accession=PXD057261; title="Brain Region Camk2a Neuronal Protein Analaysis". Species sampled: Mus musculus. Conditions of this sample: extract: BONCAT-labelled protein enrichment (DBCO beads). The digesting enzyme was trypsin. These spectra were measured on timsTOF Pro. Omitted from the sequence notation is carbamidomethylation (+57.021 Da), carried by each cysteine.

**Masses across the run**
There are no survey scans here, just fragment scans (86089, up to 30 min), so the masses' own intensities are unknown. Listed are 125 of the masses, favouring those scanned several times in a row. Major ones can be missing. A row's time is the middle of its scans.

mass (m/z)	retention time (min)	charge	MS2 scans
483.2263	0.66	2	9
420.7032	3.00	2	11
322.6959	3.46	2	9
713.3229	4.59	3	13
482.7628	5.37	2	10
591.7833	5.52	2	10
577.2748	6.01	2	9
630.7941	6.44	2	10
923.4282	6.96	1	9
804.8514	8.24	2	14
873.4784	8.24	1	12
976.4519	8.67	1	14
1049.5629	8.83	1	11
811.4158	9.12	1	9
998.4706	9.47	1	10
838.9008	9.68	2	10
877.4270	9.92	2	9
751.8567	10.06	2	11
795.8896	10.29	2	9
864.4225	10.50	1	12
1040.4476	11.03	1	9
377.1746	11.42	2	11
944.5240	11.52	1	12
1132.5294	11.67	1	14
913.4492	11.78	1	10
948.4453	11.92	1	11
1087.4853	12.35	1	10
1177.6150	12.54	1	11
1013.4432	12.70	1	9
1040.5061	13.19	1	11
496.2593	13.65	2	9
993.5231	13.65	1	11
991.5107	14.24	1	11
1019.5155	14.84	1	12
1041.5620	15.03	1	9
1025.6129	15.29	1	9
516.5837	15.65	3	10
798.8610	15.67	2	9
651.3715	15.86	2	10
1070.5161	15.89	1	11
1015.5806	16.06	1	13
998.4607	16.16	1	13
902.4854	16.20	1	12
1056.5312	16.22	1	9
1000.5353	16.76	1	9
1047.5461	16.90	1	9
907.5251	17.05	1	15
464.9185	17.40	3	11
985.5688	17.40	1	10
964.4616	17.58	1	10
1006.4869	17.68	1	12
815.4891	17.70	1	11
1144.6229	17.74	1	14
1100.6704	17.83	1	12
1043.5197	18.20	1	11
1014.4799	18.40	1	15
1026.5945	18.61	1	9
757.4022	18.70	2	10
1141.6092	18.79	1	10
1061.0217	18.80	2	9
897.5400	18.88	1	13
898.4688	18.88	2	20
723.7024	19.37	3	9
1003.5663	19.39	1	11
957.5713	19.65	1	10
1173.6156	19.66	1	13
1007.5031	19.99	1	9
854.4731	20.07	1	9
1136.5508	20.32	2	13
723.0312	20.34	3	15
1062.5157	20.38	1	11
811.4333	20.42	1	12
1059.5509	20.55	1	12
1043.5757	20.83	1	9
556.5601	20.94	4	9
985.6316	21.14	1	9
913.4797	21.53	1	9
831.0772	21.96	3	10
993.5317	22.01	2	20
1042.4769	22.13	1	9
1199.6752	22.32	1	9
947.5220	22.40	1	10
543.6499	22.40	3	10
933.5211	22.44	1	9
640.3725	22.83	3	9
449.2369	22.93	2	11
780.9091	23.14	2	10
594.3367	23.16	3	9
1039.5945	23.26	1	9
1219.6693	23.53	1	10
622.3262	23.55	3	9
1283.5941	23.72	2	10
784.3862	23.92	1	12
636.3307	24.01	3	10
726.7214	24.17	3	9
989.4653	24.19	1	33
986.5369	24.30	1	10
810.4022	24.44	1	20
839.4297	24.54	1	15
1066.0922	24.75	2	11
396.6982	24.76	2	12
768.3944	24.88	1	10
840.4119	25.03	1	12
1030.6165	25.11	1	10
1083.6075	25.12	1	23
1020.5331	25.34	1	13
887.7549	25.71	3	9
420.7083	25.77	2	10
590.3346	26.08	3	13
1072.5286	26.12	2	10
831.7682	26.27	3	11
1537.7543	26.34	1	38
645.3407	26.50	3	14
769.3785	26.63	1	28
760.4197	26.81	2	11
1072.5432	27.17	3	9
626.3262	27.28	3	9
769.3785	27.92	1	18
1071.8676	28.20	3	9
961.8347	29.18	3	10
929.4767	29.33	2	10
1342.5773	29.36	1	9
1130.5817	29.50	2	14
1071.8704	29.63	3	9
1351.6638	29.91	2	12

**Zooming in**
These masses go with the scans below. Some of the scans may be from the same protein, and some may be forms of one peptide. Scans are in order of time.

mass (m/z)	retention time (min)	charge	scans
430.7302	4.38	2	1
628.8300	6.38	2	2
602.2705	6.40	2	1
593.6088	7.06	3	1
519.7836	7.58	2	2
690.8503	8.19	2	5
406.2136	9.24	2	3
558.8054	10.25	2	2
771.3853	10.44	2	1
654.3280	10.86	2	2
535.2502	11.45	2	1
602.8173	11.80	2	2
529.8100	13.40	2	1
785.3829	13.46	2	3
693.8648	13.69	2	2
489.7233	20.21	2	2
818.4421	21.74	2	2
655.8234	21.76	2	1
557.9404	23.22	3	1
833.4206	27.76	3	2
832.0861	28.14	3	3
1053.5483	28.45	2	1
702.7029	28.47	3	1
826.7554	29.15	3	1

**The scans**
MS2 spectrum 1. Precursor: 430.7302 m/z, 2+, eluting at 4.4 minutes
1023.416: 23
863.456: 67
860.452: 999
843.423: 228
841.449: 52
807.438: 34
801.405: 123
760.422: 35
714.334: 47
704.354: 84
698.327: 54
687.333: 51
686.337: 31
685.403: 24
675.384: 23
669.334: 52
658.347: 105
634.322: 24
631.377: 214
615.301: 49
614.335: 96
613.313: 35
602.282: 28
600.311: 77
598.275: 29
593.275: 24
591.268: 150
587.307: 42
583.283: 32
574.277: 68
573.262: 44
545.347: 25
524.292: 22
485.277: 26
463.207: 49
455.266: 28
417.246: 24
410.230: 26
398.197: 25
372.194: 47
Best hit: RIQGCAR
Confidence in the match: 90%
Source protein: Ubiquitin carboxyl-terminal hydrolase CYLD (Cyld, Q80TQ2)
Annotated peaks: 860.452 is p, 591.268 is y5, 658.347 is a6, 704.354 is y6, 687.333 is y6-NH3, 615.301 is b5, 463.207 is y4, 587.307 is a5, 686.337 is b6, 598.275 is b5-NH3, 455.266 is b4

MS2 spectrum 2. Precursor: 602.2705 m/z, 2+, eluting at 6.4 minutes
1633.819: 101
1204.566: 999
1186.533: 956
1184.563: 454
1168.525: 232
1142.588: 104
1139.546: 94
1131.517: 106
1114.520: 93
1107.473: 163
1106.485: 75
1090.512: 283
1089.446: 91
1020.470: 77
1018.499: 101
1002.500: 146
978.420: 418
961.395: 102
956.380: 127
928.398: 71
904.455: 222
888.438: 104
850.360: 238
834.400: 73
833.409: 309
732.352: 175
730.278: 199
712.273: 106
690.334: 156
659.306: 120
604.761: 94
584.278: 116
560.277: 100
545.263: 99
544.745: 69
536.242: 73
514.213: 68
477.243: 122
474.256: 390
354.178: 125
Best hit: PQQCSEPETK
Confidence in the match: 99%
Source protein: Rab-like protein 6 (Rabl6, Q5U3K5)
Annotated peaks: 978.420 is y8, 474.256 is y4, 850.360 is y7, 730.278 is b6, 690.334 is y6, 956.380 is b8, 354.178 is b3, 712.273 is b6-H2O, 961.395 is y8-NH3, 1089.446 is y9-NH3, 1106.485 is y9, 544.745 is y9-H2O(2+), 514.213 is b4

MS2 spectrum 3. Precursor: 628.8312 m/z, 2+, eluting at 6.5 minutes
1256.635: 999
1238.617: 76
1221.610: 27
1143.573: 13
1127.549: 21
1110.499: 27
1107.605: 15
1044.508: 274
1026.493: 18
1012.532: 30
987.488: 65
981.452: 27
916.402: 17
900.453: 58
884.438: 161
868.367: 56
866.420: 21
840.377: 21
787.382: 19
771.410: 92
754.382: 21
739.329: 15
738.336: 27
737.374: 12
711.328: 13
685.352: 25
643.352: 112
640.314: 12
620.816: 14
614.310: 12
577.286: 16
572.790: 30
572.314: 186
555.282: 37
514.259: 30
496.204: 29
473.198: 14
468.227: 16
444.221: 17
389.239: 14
Best hit: LVGSEQAPGRDK
Confidence in the match: 99%
Source protein: Rab-like protein 6 (Rabl6, Q5U3K5)
Annotated peaks: 1044.508 is y10, 572.314 is y5, 643.352 is y6, 771.410 is y7, 987.488 is y9, 900.453 is y8, 685.352 is b7, 754.382 is y7-NH3, 1026.493 is y10-H2O, 1143.573 is y11, 614.310 is b6

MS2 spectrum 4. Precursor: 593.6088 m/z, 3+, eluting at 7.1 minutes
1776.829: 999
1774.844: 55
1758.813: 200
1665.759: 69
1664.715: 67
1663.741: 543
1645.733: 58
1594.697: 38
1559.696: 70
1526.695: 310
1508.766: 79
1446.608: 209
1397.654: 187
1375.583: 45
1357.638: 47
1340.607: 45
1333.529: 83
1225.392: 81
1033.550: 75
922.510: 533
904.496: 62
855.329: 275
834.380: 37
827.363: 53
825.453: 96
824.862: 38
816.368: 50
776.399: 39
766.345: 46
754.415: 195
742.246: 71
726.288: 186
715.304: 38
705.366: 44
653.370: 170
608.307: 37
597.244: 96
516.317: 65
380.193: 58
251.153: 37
Best hit: no confident match
Seems to contain ions of: IHEGCEEPATHNALAK (3+), giving 380.193 is b3, 516.317 is y5, 597.244 is b5, 653.370 is y6, 726.288 is b6, 825.453 is y8, 855.329 is b7, 922.510 is y9, 1397.654 is y13, 1446.608 is b13, 1526.695 is y14, 1559.696 is b14, 1663.741 is y15

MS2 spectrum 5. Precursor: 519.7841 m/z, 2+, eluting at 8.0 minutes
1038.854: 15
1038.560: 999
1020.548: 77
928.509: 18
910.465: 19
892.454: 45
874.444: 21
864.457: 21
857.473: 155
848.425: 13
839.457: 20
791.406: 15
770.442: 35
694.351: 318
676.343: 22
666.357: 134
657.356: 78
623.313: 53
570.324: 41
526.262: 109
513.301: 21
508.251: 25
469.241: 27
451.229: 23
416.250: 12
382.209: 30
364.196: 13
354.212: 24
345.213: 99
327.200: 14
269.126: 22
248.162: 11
Best hit: unassigned

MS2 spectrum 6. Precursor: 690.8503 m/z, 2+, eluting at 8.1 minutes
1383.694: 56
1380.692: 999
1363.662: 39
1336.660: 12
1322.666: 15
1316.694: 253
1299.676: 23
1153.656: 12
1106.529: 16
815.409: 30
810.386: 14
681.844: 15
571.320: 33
Best hit: RAEITPM[Oxidation]YGAQK
Confidence in the match: 90%
Source protein: Growth hormone-inducible transmembrane protein (Ghitm, Q91VC9)
Annotated peaks: 1380.692 is p, 571.320 is b5, 815.409 is b7, 1106.529 is b10, 681.844 is p-H2O(2+), 810.386 is y7

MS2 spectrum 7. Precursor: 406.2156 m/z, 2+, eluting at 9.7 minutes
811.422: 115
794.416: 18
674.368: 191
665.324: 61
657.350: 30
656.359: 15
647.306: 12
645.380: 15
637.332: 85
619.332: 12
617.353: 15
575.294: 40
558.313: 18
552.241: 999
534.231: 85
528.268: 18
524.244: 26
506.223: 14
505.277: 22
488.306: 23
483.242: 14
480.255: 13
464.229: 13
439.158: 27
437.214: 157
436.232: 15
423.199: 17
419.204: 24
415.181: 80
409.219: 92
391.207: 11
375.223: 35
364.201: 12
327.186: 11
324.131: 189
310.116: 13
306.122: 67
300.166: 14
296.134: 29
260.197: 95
Best hit: HGEIDIK
Confidence in the match: 90%
Source protein: Synapsin-1 (Syn1, O88935)
Annotated peaks: 552.241 is b5, 674.368 is y6, 324.131 is b3, 437.214 is b4, 260.197 is y2, 409.219 is a4, 534.231 is b5-H2O, 637.332 is a6, 415.181 is int. GEID, 306.122 is b3-H2O, 665.324 is b6, 375.223 is y3, 657.350 is y6-NH3, 296.134 is a3, 524.244 is a5, 419.204 is b4-H2O, 488.306 is y4, 617.353 is y5, 656.359 is y6-H2O

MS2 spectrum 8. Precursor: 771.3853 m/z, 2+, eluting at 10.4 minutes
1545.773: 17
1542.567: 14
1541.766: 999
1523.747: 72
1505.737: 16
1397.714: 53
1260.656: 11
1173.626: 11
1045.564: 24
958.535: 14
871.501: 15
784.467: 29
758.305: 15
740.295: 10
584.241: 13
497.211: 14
Best hit: GSHSQSSSPGALTLGR
Confidence in the match: 90%
Source protein: Synapsin-1 (Syn1, O88935)
Annotated peaks: 1541.766 is p, 1397.714 is y14, 784.467 is y8, 1045.564 is y11, 758.305 is b8, 871.501 is y9, 958.535 is y10, 497.211 is b5, 584.241 is b6, 1173.626 is y12, 1260.656 is y13, 740.295 is b8-H2O

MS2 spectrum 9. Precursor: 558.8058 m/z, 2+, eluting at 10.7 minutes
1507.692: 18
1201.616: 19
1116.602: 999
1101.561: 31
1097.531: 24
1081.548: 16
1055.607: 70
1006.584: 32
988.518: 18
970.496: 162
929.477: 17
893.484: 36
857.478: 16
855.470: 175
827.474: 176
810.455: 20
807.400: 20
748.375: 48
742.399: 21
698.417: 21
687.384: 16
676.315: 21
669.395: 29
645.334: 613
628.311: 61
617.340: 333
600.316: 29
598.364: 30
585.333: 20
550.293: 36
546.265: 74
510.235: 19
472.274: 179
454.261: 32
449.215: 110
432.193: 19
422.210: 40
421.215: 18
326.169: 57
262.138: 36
Best hit: RYEPVPLDK
Confidence in the match: 99%
Source protein: Shiftless antiviral inhibitor of ribosomal frameshifting protein homolog (Shfl, Q8CAK3)
Annotated peaks: 1116.602 is p, 645.334 is b5, 617.340 is a5, 472.274 is y4, 827.474 is a7, 855.470 is b7, 970.496 is b8, 449.215 is b3, 546.265 is b4, 628.311 is b5-NH3, 326.169 is int. EPV, 262.138 is y2, 550.293 is p-NH3(2+), 454.261 is y4-H2O, 421.215 is a3

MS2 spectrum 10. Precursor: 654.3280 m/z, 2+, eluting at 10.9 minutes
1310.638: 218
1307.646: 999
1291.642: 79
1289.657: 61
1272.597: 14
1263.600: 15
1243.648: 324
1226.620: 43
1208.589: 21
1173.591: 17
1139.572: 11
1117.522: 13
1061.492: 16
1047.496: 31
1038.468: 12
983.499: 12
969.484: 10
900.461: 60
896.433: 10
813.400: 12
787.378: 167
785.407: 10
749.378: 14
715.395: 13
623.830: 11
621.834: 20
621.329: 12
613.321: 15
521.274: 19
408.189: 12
Best hit: LRCELDIM[Oxidation]NK
Confidence in the match: 90%
Source protein: Protein cereblon (Crbn, Q8C7D2)
Annotated peaks: 1307.646 is p, 787.378 is b6, 900.461 is b7, 1047.496 is b8, 521.274 is y4, 749.378 is y6, 983.499 is b8-CH4SO, 408.189 is y3, 1038.468 is y8

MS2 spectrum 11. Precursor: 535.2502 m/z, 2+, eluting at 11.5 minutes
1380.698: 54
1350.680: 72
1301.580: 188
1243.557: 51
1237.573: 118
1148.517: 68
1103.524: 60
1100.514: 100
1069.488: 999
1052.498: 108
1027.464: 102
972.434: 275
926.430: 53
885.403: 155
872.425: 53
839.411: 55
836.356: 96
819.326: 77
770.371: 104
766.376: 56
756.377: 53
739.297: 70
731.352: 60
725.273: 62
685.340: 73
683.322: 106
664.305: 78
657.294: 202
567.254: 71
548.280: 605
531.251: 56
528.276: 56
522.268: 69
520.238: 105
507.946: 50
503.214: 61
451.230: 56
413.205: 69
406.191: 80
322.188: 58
Best hit: PSDLHNGDSK
Confidence in the match: 99%
Source protein: Sulfotransferase 4A1 (Sult4a1, P63046)
Annotated peaks: 1069.488 is p, 972.434 is y9, 657.294 is y6, 885.403 is y8, 520.238 is y5, 770.371 is y7, 836.356 is b8, 406.191 is y4, 664.305 is b6, 819.326 is b8-NH3, 413.205 is b4, 503.214 is y5-NH3

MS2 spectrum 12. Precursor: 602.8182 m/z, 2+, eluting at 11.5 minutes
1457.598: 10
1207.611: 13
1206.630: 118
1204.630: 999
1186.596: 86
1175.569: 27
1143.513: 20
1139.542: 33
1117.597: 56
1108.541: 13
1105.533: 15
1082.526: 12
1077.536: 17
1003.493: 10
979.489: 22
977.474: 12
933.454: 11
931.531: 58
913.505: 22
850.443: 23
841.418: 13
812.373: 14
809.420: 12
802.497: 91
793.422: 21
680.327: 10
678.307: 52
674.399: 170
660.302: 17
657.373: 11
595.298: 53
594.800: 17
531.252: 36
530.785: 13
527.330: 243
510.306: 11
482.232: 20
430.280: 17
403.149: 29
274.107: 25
Best hit: SGEEKFPGVVR
Confidence in the match: 99%
Source protein: Ubiquitin carboxyl-terminal hydrolase CYLD (Cyld, Q80TQ2)
Annotated peaks: 1204.630 is p, 527.330 is y5, 674.399 is y6, 802.497 is y7, 931.531 is y8, 1117.597 is y10, 678.307 is b6, 403.149 is b4, 274.107 is b3, 660.302 is b6-H2O, 430.280 is y4, 530.785 is y9(2+), 510.306 is y5-NH3, 657.373 is y6-NH3

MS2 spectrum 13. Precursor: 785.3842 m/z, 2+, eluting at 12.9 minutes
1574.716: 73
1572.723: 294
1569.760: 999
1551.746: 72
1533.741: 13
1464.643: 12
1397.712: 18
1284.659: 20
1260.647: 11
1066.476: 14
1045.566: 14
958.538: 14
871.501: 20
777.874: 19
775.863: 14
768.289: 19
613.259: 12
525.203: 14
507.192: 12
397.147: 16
Best hit: [Formyl]-GSHSQSSSPGALTLGR
Confidence in the match: 35%
Source protein: Synapsin-1 (Syn1, O88935), if the peptide is right
Annotated peaks: 1569.760 is p, 871.501 is y9, 768.289 is b8-H2O, 1397.712 is y14, 397.147 is b4, 1045.566 is y11, 958.538 is y10, 525.203 is b5, 507.192 is b5-H2O, 1260.647 is y13

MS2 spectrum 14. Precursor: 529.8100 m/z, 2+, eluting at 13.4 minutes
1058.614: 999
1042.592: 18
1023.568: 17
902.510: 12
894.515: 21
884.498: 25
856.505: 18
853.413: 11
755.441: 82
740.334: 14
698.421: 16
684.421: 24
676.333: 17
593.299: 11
Best hit: FRGPLLAER
Confidence in the match: 90%
Source protein: Ubiquitin carboxyl-terminal hydrolase CYLD (Cyld, Q80TQ2)
Annotated peaks: 1058.614 is p, 755.441 is y7, 884.498 is b8, 684.421 is b6, 894.515 is y8-NH3, 856.505 is a8, 698.421 is y6

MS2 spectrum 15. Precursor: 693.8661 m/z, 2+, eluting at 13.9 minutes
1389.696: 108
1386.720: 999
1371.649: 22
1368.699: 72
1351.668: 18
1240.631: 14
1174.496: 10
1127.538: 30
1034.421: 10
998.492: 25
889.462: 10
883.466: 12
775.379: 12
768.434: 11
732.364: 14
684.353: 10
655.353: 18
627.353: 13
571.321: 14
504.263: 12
Best hit: RQQLELDDELK
Confidence in the match: 90%
Source protein: Beclin-1 (Becn1, O88597)
Annotated peaks: 1386.720 is p, 1127.538 is b9, 998.492 is b8, 655.353 is b5, 1240.631 is b10, 732.364 is y6, 504.263 is y4, 883.466 is b7, 768.434 is b6

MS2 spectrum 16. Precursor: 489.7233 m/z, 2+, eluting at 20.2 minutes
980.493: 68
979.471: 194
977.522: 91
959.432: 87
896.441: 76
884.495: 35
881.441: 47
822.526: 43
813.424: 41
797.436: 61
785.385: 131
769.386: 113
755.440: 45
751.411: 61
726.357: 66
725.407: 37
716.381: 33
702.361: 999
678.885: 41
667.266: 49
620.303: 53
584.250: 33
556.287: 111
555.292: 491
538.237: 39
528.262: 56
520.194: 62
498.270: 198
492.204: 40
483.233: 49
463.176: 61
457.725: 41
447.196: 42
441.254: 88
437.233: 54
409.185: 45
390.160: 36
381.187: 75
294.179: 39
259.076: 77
Best hit: EM[Oxidation]FGGFFK
Confidence in the match: 99%
Source protein: Sorting nexin-5 (Snx5, Q9D8U8)
Annotated peaks: 702.361 is y6, 555.292 is y5, 498.270 is y4, 441.254 is y3, 259.076 is b2-H2O, 409.185 is int. FGGF, 457.725 is p-CH4SO(2+), 294.179 is y2

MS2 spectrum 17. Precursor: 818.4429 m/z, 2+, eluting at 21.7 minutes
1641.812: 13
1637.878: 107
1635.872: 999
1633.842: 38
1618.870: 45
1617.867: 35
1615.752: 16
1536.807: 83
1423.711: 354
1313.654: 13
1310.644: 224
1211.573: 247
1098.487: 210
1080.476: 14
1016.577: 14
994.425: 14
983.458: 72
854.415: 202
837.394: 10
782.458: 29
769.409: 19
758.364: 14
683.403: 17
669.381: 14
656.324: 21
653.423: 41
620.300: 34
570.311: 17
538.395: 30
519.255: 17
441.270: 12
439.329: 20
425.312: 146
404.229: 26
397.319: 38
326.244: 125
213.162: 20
Best hit: VLLVIDEPHTDWAK
Confidence in the match: 99%
Source protein: Synapsin-1 (Syn1, O88935)
Annotated peaks: 1635.872 is p, 1423.711 is y12, 1211.573 is y10, 1310.644 is y11, 1098.487 is y9, 854.415 is y7, 425.312 is b4, 326.244 is b3, 1536.807 is y13, 983.458 is y8, 653.423 is b6, 397.319 is a4, 620.300 is y5, 538.395 is b5, 782.458 is b7, 404.229 is y3, 439.329 is int. LLVI, 213.162 is b2, 519.255 is y4, 1016.577 is b9, 1080.476 is y9-H2O, 441.270 is int. LVID, 837.394 is y7-NH3

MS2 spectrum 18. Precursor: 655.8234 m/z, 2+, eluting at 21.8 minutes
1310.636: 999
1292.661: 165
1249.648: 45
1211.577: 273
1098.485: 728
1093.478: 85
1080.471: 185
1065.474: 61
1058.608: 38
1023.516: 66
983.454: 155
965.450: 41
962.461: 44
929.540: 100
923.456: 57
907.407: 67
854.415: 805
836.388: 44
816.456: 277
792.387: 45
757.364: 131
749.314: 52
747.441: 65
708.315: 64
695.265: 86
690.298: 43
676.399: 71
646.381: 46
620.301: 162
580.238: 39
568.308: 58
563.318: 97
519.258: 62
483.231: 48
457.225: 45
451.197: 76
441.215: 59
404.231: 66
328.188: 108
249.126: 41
Compared with scan 17, the neutral mass is about 325.24 Da lighter. Recurring here: that scan's y3, y4, y5, y7, y8, y9 and y10. Moved by the same mass: scan 17's b6 to 328.188 (b3 here), b7 to 457.225 (b4 here).
Best hit: VIDEPHTDWAK
Confidence in the match: 99%
Source protein: Synapsin-1 (Syn1, O88935)
Annotated peaks: 1310.636 is p, 854.415 is y7, 1098.485 is y9, 1211.577 is y10, 1080.471 is y9-H2O, 620.301 is y5, 983.454 is y8, 757.364 is y6, 328.188 is b3, 1093.478 is b9, 907.407 is b8, 404.231 is y3, 519.258 is y4, 483.231 is y8-H2O(2+), 457.225 is b4, 792.387 is b7, 965.450 is y8-H2O

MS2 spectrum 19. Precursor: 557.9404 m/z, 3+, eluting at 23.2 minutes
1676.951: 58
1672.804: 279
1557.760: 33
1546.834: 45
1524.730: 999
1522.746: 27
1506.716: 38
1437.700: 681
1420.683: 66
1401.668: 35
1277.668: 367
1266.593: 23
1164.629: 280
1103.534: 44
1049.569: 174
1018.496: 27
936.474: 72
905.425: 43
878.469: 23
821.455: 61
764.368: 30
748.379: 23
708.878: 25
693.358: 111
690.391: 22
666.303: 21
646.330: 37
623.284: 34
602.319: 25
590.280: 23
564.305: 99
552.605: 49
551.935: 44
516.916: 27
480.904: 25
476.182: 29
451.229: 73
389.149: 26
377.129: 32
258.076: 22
Best hit: FSCLDLDKELEFR
Confidence in the match: 99%
Source protein: Vacuolar protein sorting-associated protein 8 homolog (Vps8, Q0P5W1)
Annotated peaks: 1524.730 is y12, 1437.700 is y11, 1277.668 is y10, 1049.569 is y8, 693.358 is y5, 564.305 is y4, 451.229 is y3, 936.474 is y7, 1420.683 is y11-NH3, 821.455 is y6, 551.935 is p-H2O(3+), 1506.716 is y12-H2O, 377.129 is b3-H2O, 476.182 is int. SCLD, 389.149 is int. CLD

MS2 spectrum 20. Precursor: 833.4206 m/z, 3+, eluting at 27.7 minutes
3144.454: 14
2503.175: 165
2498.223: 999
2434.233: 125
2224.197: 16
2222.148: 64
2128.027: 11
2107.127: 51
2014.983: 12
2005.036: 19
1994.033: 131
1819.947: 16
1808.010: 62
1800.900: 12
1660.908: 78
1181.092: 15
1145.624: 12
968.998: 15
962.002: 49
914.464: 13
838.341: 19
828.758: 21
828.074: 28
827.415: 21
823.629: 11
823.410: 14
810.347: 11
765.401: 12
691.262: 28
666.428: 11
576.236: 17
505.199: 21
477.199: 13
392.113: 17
Best hit: M[Oxidation]EDIADFPVRPSDVW[Trp->Kynurenin]IVTYPK
Confidence in the match: 30%
Source protein: Sulfotransferase 4A1 (Sult4a1, P63046), if the peptide is right
Annotated peaks: 2498.223 is p, 1994.033 is y17, 1660.908 is y14, 2222.148 is y19, 2107.127 is y18, 962.002 is y16(2+), 691.262 is b6, 505.199 is b4, 827.415 is p-H2O(3+), 838.341 is b7, 576.236 is b5, 392.113 is b3, 477.199 is a4

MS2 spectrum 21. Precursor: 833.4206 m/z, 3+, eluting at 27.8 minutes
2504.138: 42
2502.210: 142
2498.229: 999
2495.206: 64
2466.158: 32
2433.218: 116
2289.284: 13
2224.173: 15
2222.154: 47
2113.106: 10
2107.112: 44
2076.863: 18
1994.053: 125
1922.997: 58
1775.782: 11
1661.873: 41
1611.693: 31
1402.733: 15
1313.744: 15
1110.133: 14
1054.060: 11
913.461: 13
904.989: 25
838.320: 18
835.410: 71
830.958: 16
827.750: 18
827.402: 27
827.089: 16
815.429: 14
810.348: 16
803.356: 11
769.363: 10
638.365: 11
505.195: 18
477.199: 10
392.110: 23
Best hit: M[Oxidation]EDIADFPVRPSDVW[Trp->Kynurenin]IVTYPK
Confidence in the match: 30%
Source protein: Sulfotransferase 4A1 (Sult4a1, P63046), if the peptide is right
Annotated peaks: 2498.229 is p, 1994.053 is y17, 1922.997 is y16, 2222.154 is y19, 2107.112 is y18, 827.402 is p-H2O(3+), 392.110 is b3, 827.750 is p-NH3(3+), 838.320 is b7, 505.195 is b4, 830.958 is y14(2+), 1054.060 is y18(2+), 477.199 is a4

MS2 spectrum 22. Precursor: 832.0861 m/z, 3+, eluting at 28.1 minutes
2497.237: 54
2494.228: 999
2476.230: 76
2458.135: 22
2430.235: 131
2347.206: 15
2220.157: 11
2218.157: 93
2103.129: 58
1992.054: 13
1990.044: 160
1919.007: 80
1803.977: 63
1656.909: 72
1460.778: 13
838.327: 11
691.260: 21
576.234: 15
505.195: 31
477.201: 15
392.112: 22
Best hit: M[Oxidation]EDIADFPVRPSDVWIVTYPK
Confidence in the match: 90%
Source protein: Sulfotransferase 4A1 (Sult4a1, P63046)
Annotated peaks: 2494.228 is p, 1990.044 is y17, 2218.157 is y19, 1919.007 is y16, 1656.909 is y14, 1803.977 is y15, 2103.129 is y18, 505.195 is b4, 392.112 is b3, 691.260 is b6, 477.201 is a4, 2347.206 is y20, 576.234 is b5, 1460.778 is y12, 838.327 is b7

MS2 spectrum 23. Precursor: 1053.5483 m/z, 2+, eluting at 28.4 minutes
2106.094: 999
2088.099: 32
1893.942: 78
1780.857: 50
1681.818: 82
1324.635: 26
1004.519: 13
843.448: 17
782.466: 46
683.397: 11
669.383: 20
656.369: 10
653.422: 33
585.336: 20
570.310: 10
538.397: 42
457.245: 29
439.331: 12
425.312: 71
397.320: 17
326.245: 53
Relative to scan 17, the neutral mass is about 470.21 Da heavier. Shared peaks include that scan's b3, b4, b5, b6 and b7. Shifted by that mass: that scan's y7 to 1324.635 (y10 here), y11 to 1780.857 (y14 here), y12 to 1893.942 (y15 here).
Best hit: VLLVIDEPHTDW[Dioxidation]AKYFK
Confidence in the match: 85%
Source protein: Synapsin-1 (Syn1, O88935)
Annotated peaks: 2106.094 is p, 1893.942 is y15, 425.312 is b4, 326.245 is b3, 1780.857 is y14, 782.466 is b7, 538.397 is b5, 653.422 is b6, 457.245 is y3, 1324.635 is y10, 585.336 is y4, 397.320 is a4, 439.331 is int. LLVI

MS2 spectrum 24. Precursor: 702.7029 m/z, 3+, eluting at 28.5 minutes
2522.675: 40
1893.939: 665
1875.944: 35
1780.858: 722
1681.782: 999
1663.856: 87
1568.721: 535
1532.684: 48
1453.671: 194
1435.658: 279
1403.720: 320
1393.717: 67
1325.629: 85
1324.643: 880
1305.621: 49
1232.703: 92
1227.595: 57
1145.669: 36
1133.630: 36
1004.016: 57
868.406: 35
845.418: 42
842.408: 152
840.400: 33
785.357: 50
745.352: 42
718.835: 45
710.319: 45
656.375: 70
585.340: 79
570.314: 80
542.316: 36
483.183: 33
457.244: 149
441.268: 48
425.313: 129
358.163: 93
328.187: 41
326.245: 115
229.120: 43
The same neutral mass as scan 23, in a different charge state and at about the same time. Shared peaks include that scan's b3, b4, y3, y4, y10, y14 and y15.
Best hit: VLLVIDEPHTDW[Dioxidation]AKYFK
Confidence in the match: 85%
Source protein: Synapsin-1 (Syn1, O88935)
Annotated peaks: 1681.782 is y13, 1324.643 is y10, 1780.858 is y14, 1893.939 is y15, 1568.721 is y12, 1435.658 is y11-H2O, 1453.671 is y11, 457.244 is y3, 425.313 is b4, 326.245 is b3, 358.163 is int. IDE, 585.340 is y4, 656.375 is y5, 1227.595 is y9, 1004.016 is y16(2+), 441.268 is int. LVID, 718.835 is y11-NH3(2+), 229.120 is int. ID, 328.187 is int. VID, 1875.944 is y15-H2O

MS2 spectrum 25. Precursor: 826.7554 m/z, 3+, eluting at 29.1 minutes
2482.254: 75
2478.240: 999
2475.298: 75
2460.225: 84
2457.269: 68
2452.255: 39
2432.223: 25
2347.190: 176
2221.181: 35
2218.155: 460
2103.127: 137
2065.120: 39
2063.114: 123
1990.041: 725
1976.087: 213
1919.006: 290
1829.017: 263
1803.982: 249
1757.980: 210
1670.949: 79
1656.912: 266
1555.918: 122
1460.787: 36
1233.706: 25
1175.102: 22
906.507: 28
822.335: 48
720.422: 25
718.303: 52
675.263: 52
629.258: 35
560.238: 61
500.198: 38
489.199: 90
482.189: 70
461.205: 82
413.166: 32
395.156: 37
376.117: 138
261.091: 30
Against scan 22, the neutral mass is about 15.99 Da lighter. Shared peaks include that scan's y12, y14, y15, y16, y17, y18, y19 and y20. Moved by the same mass: scan 22's b3 to 376.117, b4 to 489.199, b5 to 560.238, b6 to 675.263, b7 to 822.335.
Best hit: MEDIADFPVRPSDVWIVTYPK
Confidence in the match: 99%
Source protein: Sulfotransferase 4A1 (Sult4a1, P63046)
Annotated peaks: 2478.240 is p, 1990.041 is y17, 2218.155 is y19, 1919.006 is y16, 1656.912 is y14, 1803.982 is y15, 2347.190 is y20, 376.117 is b3, 2103.127 is y18, 489.199 is b4, 461.205 is a4, 560.238 is b5, 675.263 is b6, 822.335 is b7, 1460.787 is y12, 261.091 is b2, 906.507 is y7, 720.422 is y6

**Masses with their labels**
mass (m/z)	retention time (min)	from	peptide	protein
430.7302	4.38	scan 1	RIQGCAR	Cyld
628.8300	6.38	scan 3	LVGSEQAPGRDK	Rabl6
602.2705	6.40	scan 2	PQQCSEPETK	Rabl6
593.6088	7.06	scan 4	unassigned	-
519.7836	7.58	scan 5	unassigned	-
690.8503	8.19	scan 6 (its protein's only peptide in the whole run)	RAEITPM[Oxidation]YGAQK	Ghitm (rests on one peptide)
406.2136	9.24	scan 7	HGEIDIK	Syn1
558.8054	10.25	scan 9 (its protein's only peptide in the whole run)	RYEPVPLDK	Shfl (rests on one peptide)
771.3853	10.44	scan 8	GSHSQSSSPGALTLGR	Syn1
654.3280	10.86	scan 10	LRCELDIM[Oxidation]NK	Crbn
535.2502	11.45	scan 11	PSDLHNGDSK	Sult4a1
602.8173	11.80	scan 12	SGEEKFPGVVR	Cyld
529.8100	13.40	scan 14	FRGPLLAER	Cyld
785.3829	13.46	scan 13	[Formyl]-GSHSQSSSPGALTLGR (only a guess)	Syn1, if the peptide is right
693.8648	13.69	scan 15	RQQLELDDELK	Becn1
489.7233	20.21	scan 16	EM[Oxidation]FGGFFK	Snx5
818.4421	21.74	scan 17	VLLVIDEPHTDWAK	Syn1
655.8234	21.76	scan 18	VIDEPHTDWAK	Syn1
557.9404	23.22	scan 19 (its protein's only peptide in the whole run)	FSCLDLDKELEFR	Vps8 (rests on one peptide)
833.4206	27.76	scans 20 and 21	M[Oxidation]EDIADFPVRPSDVW[Trp->Kynurenin]IVTYPK (only a guess)	Sult4a1, if the peptide is right
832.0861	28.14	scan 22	M[Oxidation]EDIADFPVRPSDVWIVTYPK	Sult4a1
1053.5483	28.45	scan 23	VLLVIDEPHTDW[Dioxidation]AKYFK	Syn1
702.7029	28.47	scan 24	VLLVIDEPHTDW[Dioxidation]AKYFK	Syn1
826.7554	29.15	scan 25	MEDIADFPVRPSDVWIVTYPK	Sult4a1

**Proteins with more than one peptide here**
- Scans 1, 12 and 14: 3 peptides of Ubiquitin carboxyl-terminal hydrolase CYLD (Cyld, Q80TQ2). These scans cover residues 137-156 and 926-932 of its 952 residues.
- Scans 2 and 3: 2 peptides of Rab-like protein 6 (Rabl6, Q5U3K5). These scans cover residues 8-19 and 498-507 of its 725 residues.
- Scans 7, 8, 17, 18, 23 and 24: 5 peptides of Synapsin-1 (Syn1, O88935). These scans cover residues 115-131, 136-142 and 431-446 of its 706 residues. Scan 13 may belong here too.
- Scans 11, 22 and 25: 2 peptides of Sulfotransferase 4A1 (Sult4a1, P63046). These scans cover residues 35-55 and 118-127 of its 284 residues. Scans 20 and 21 may belong here too.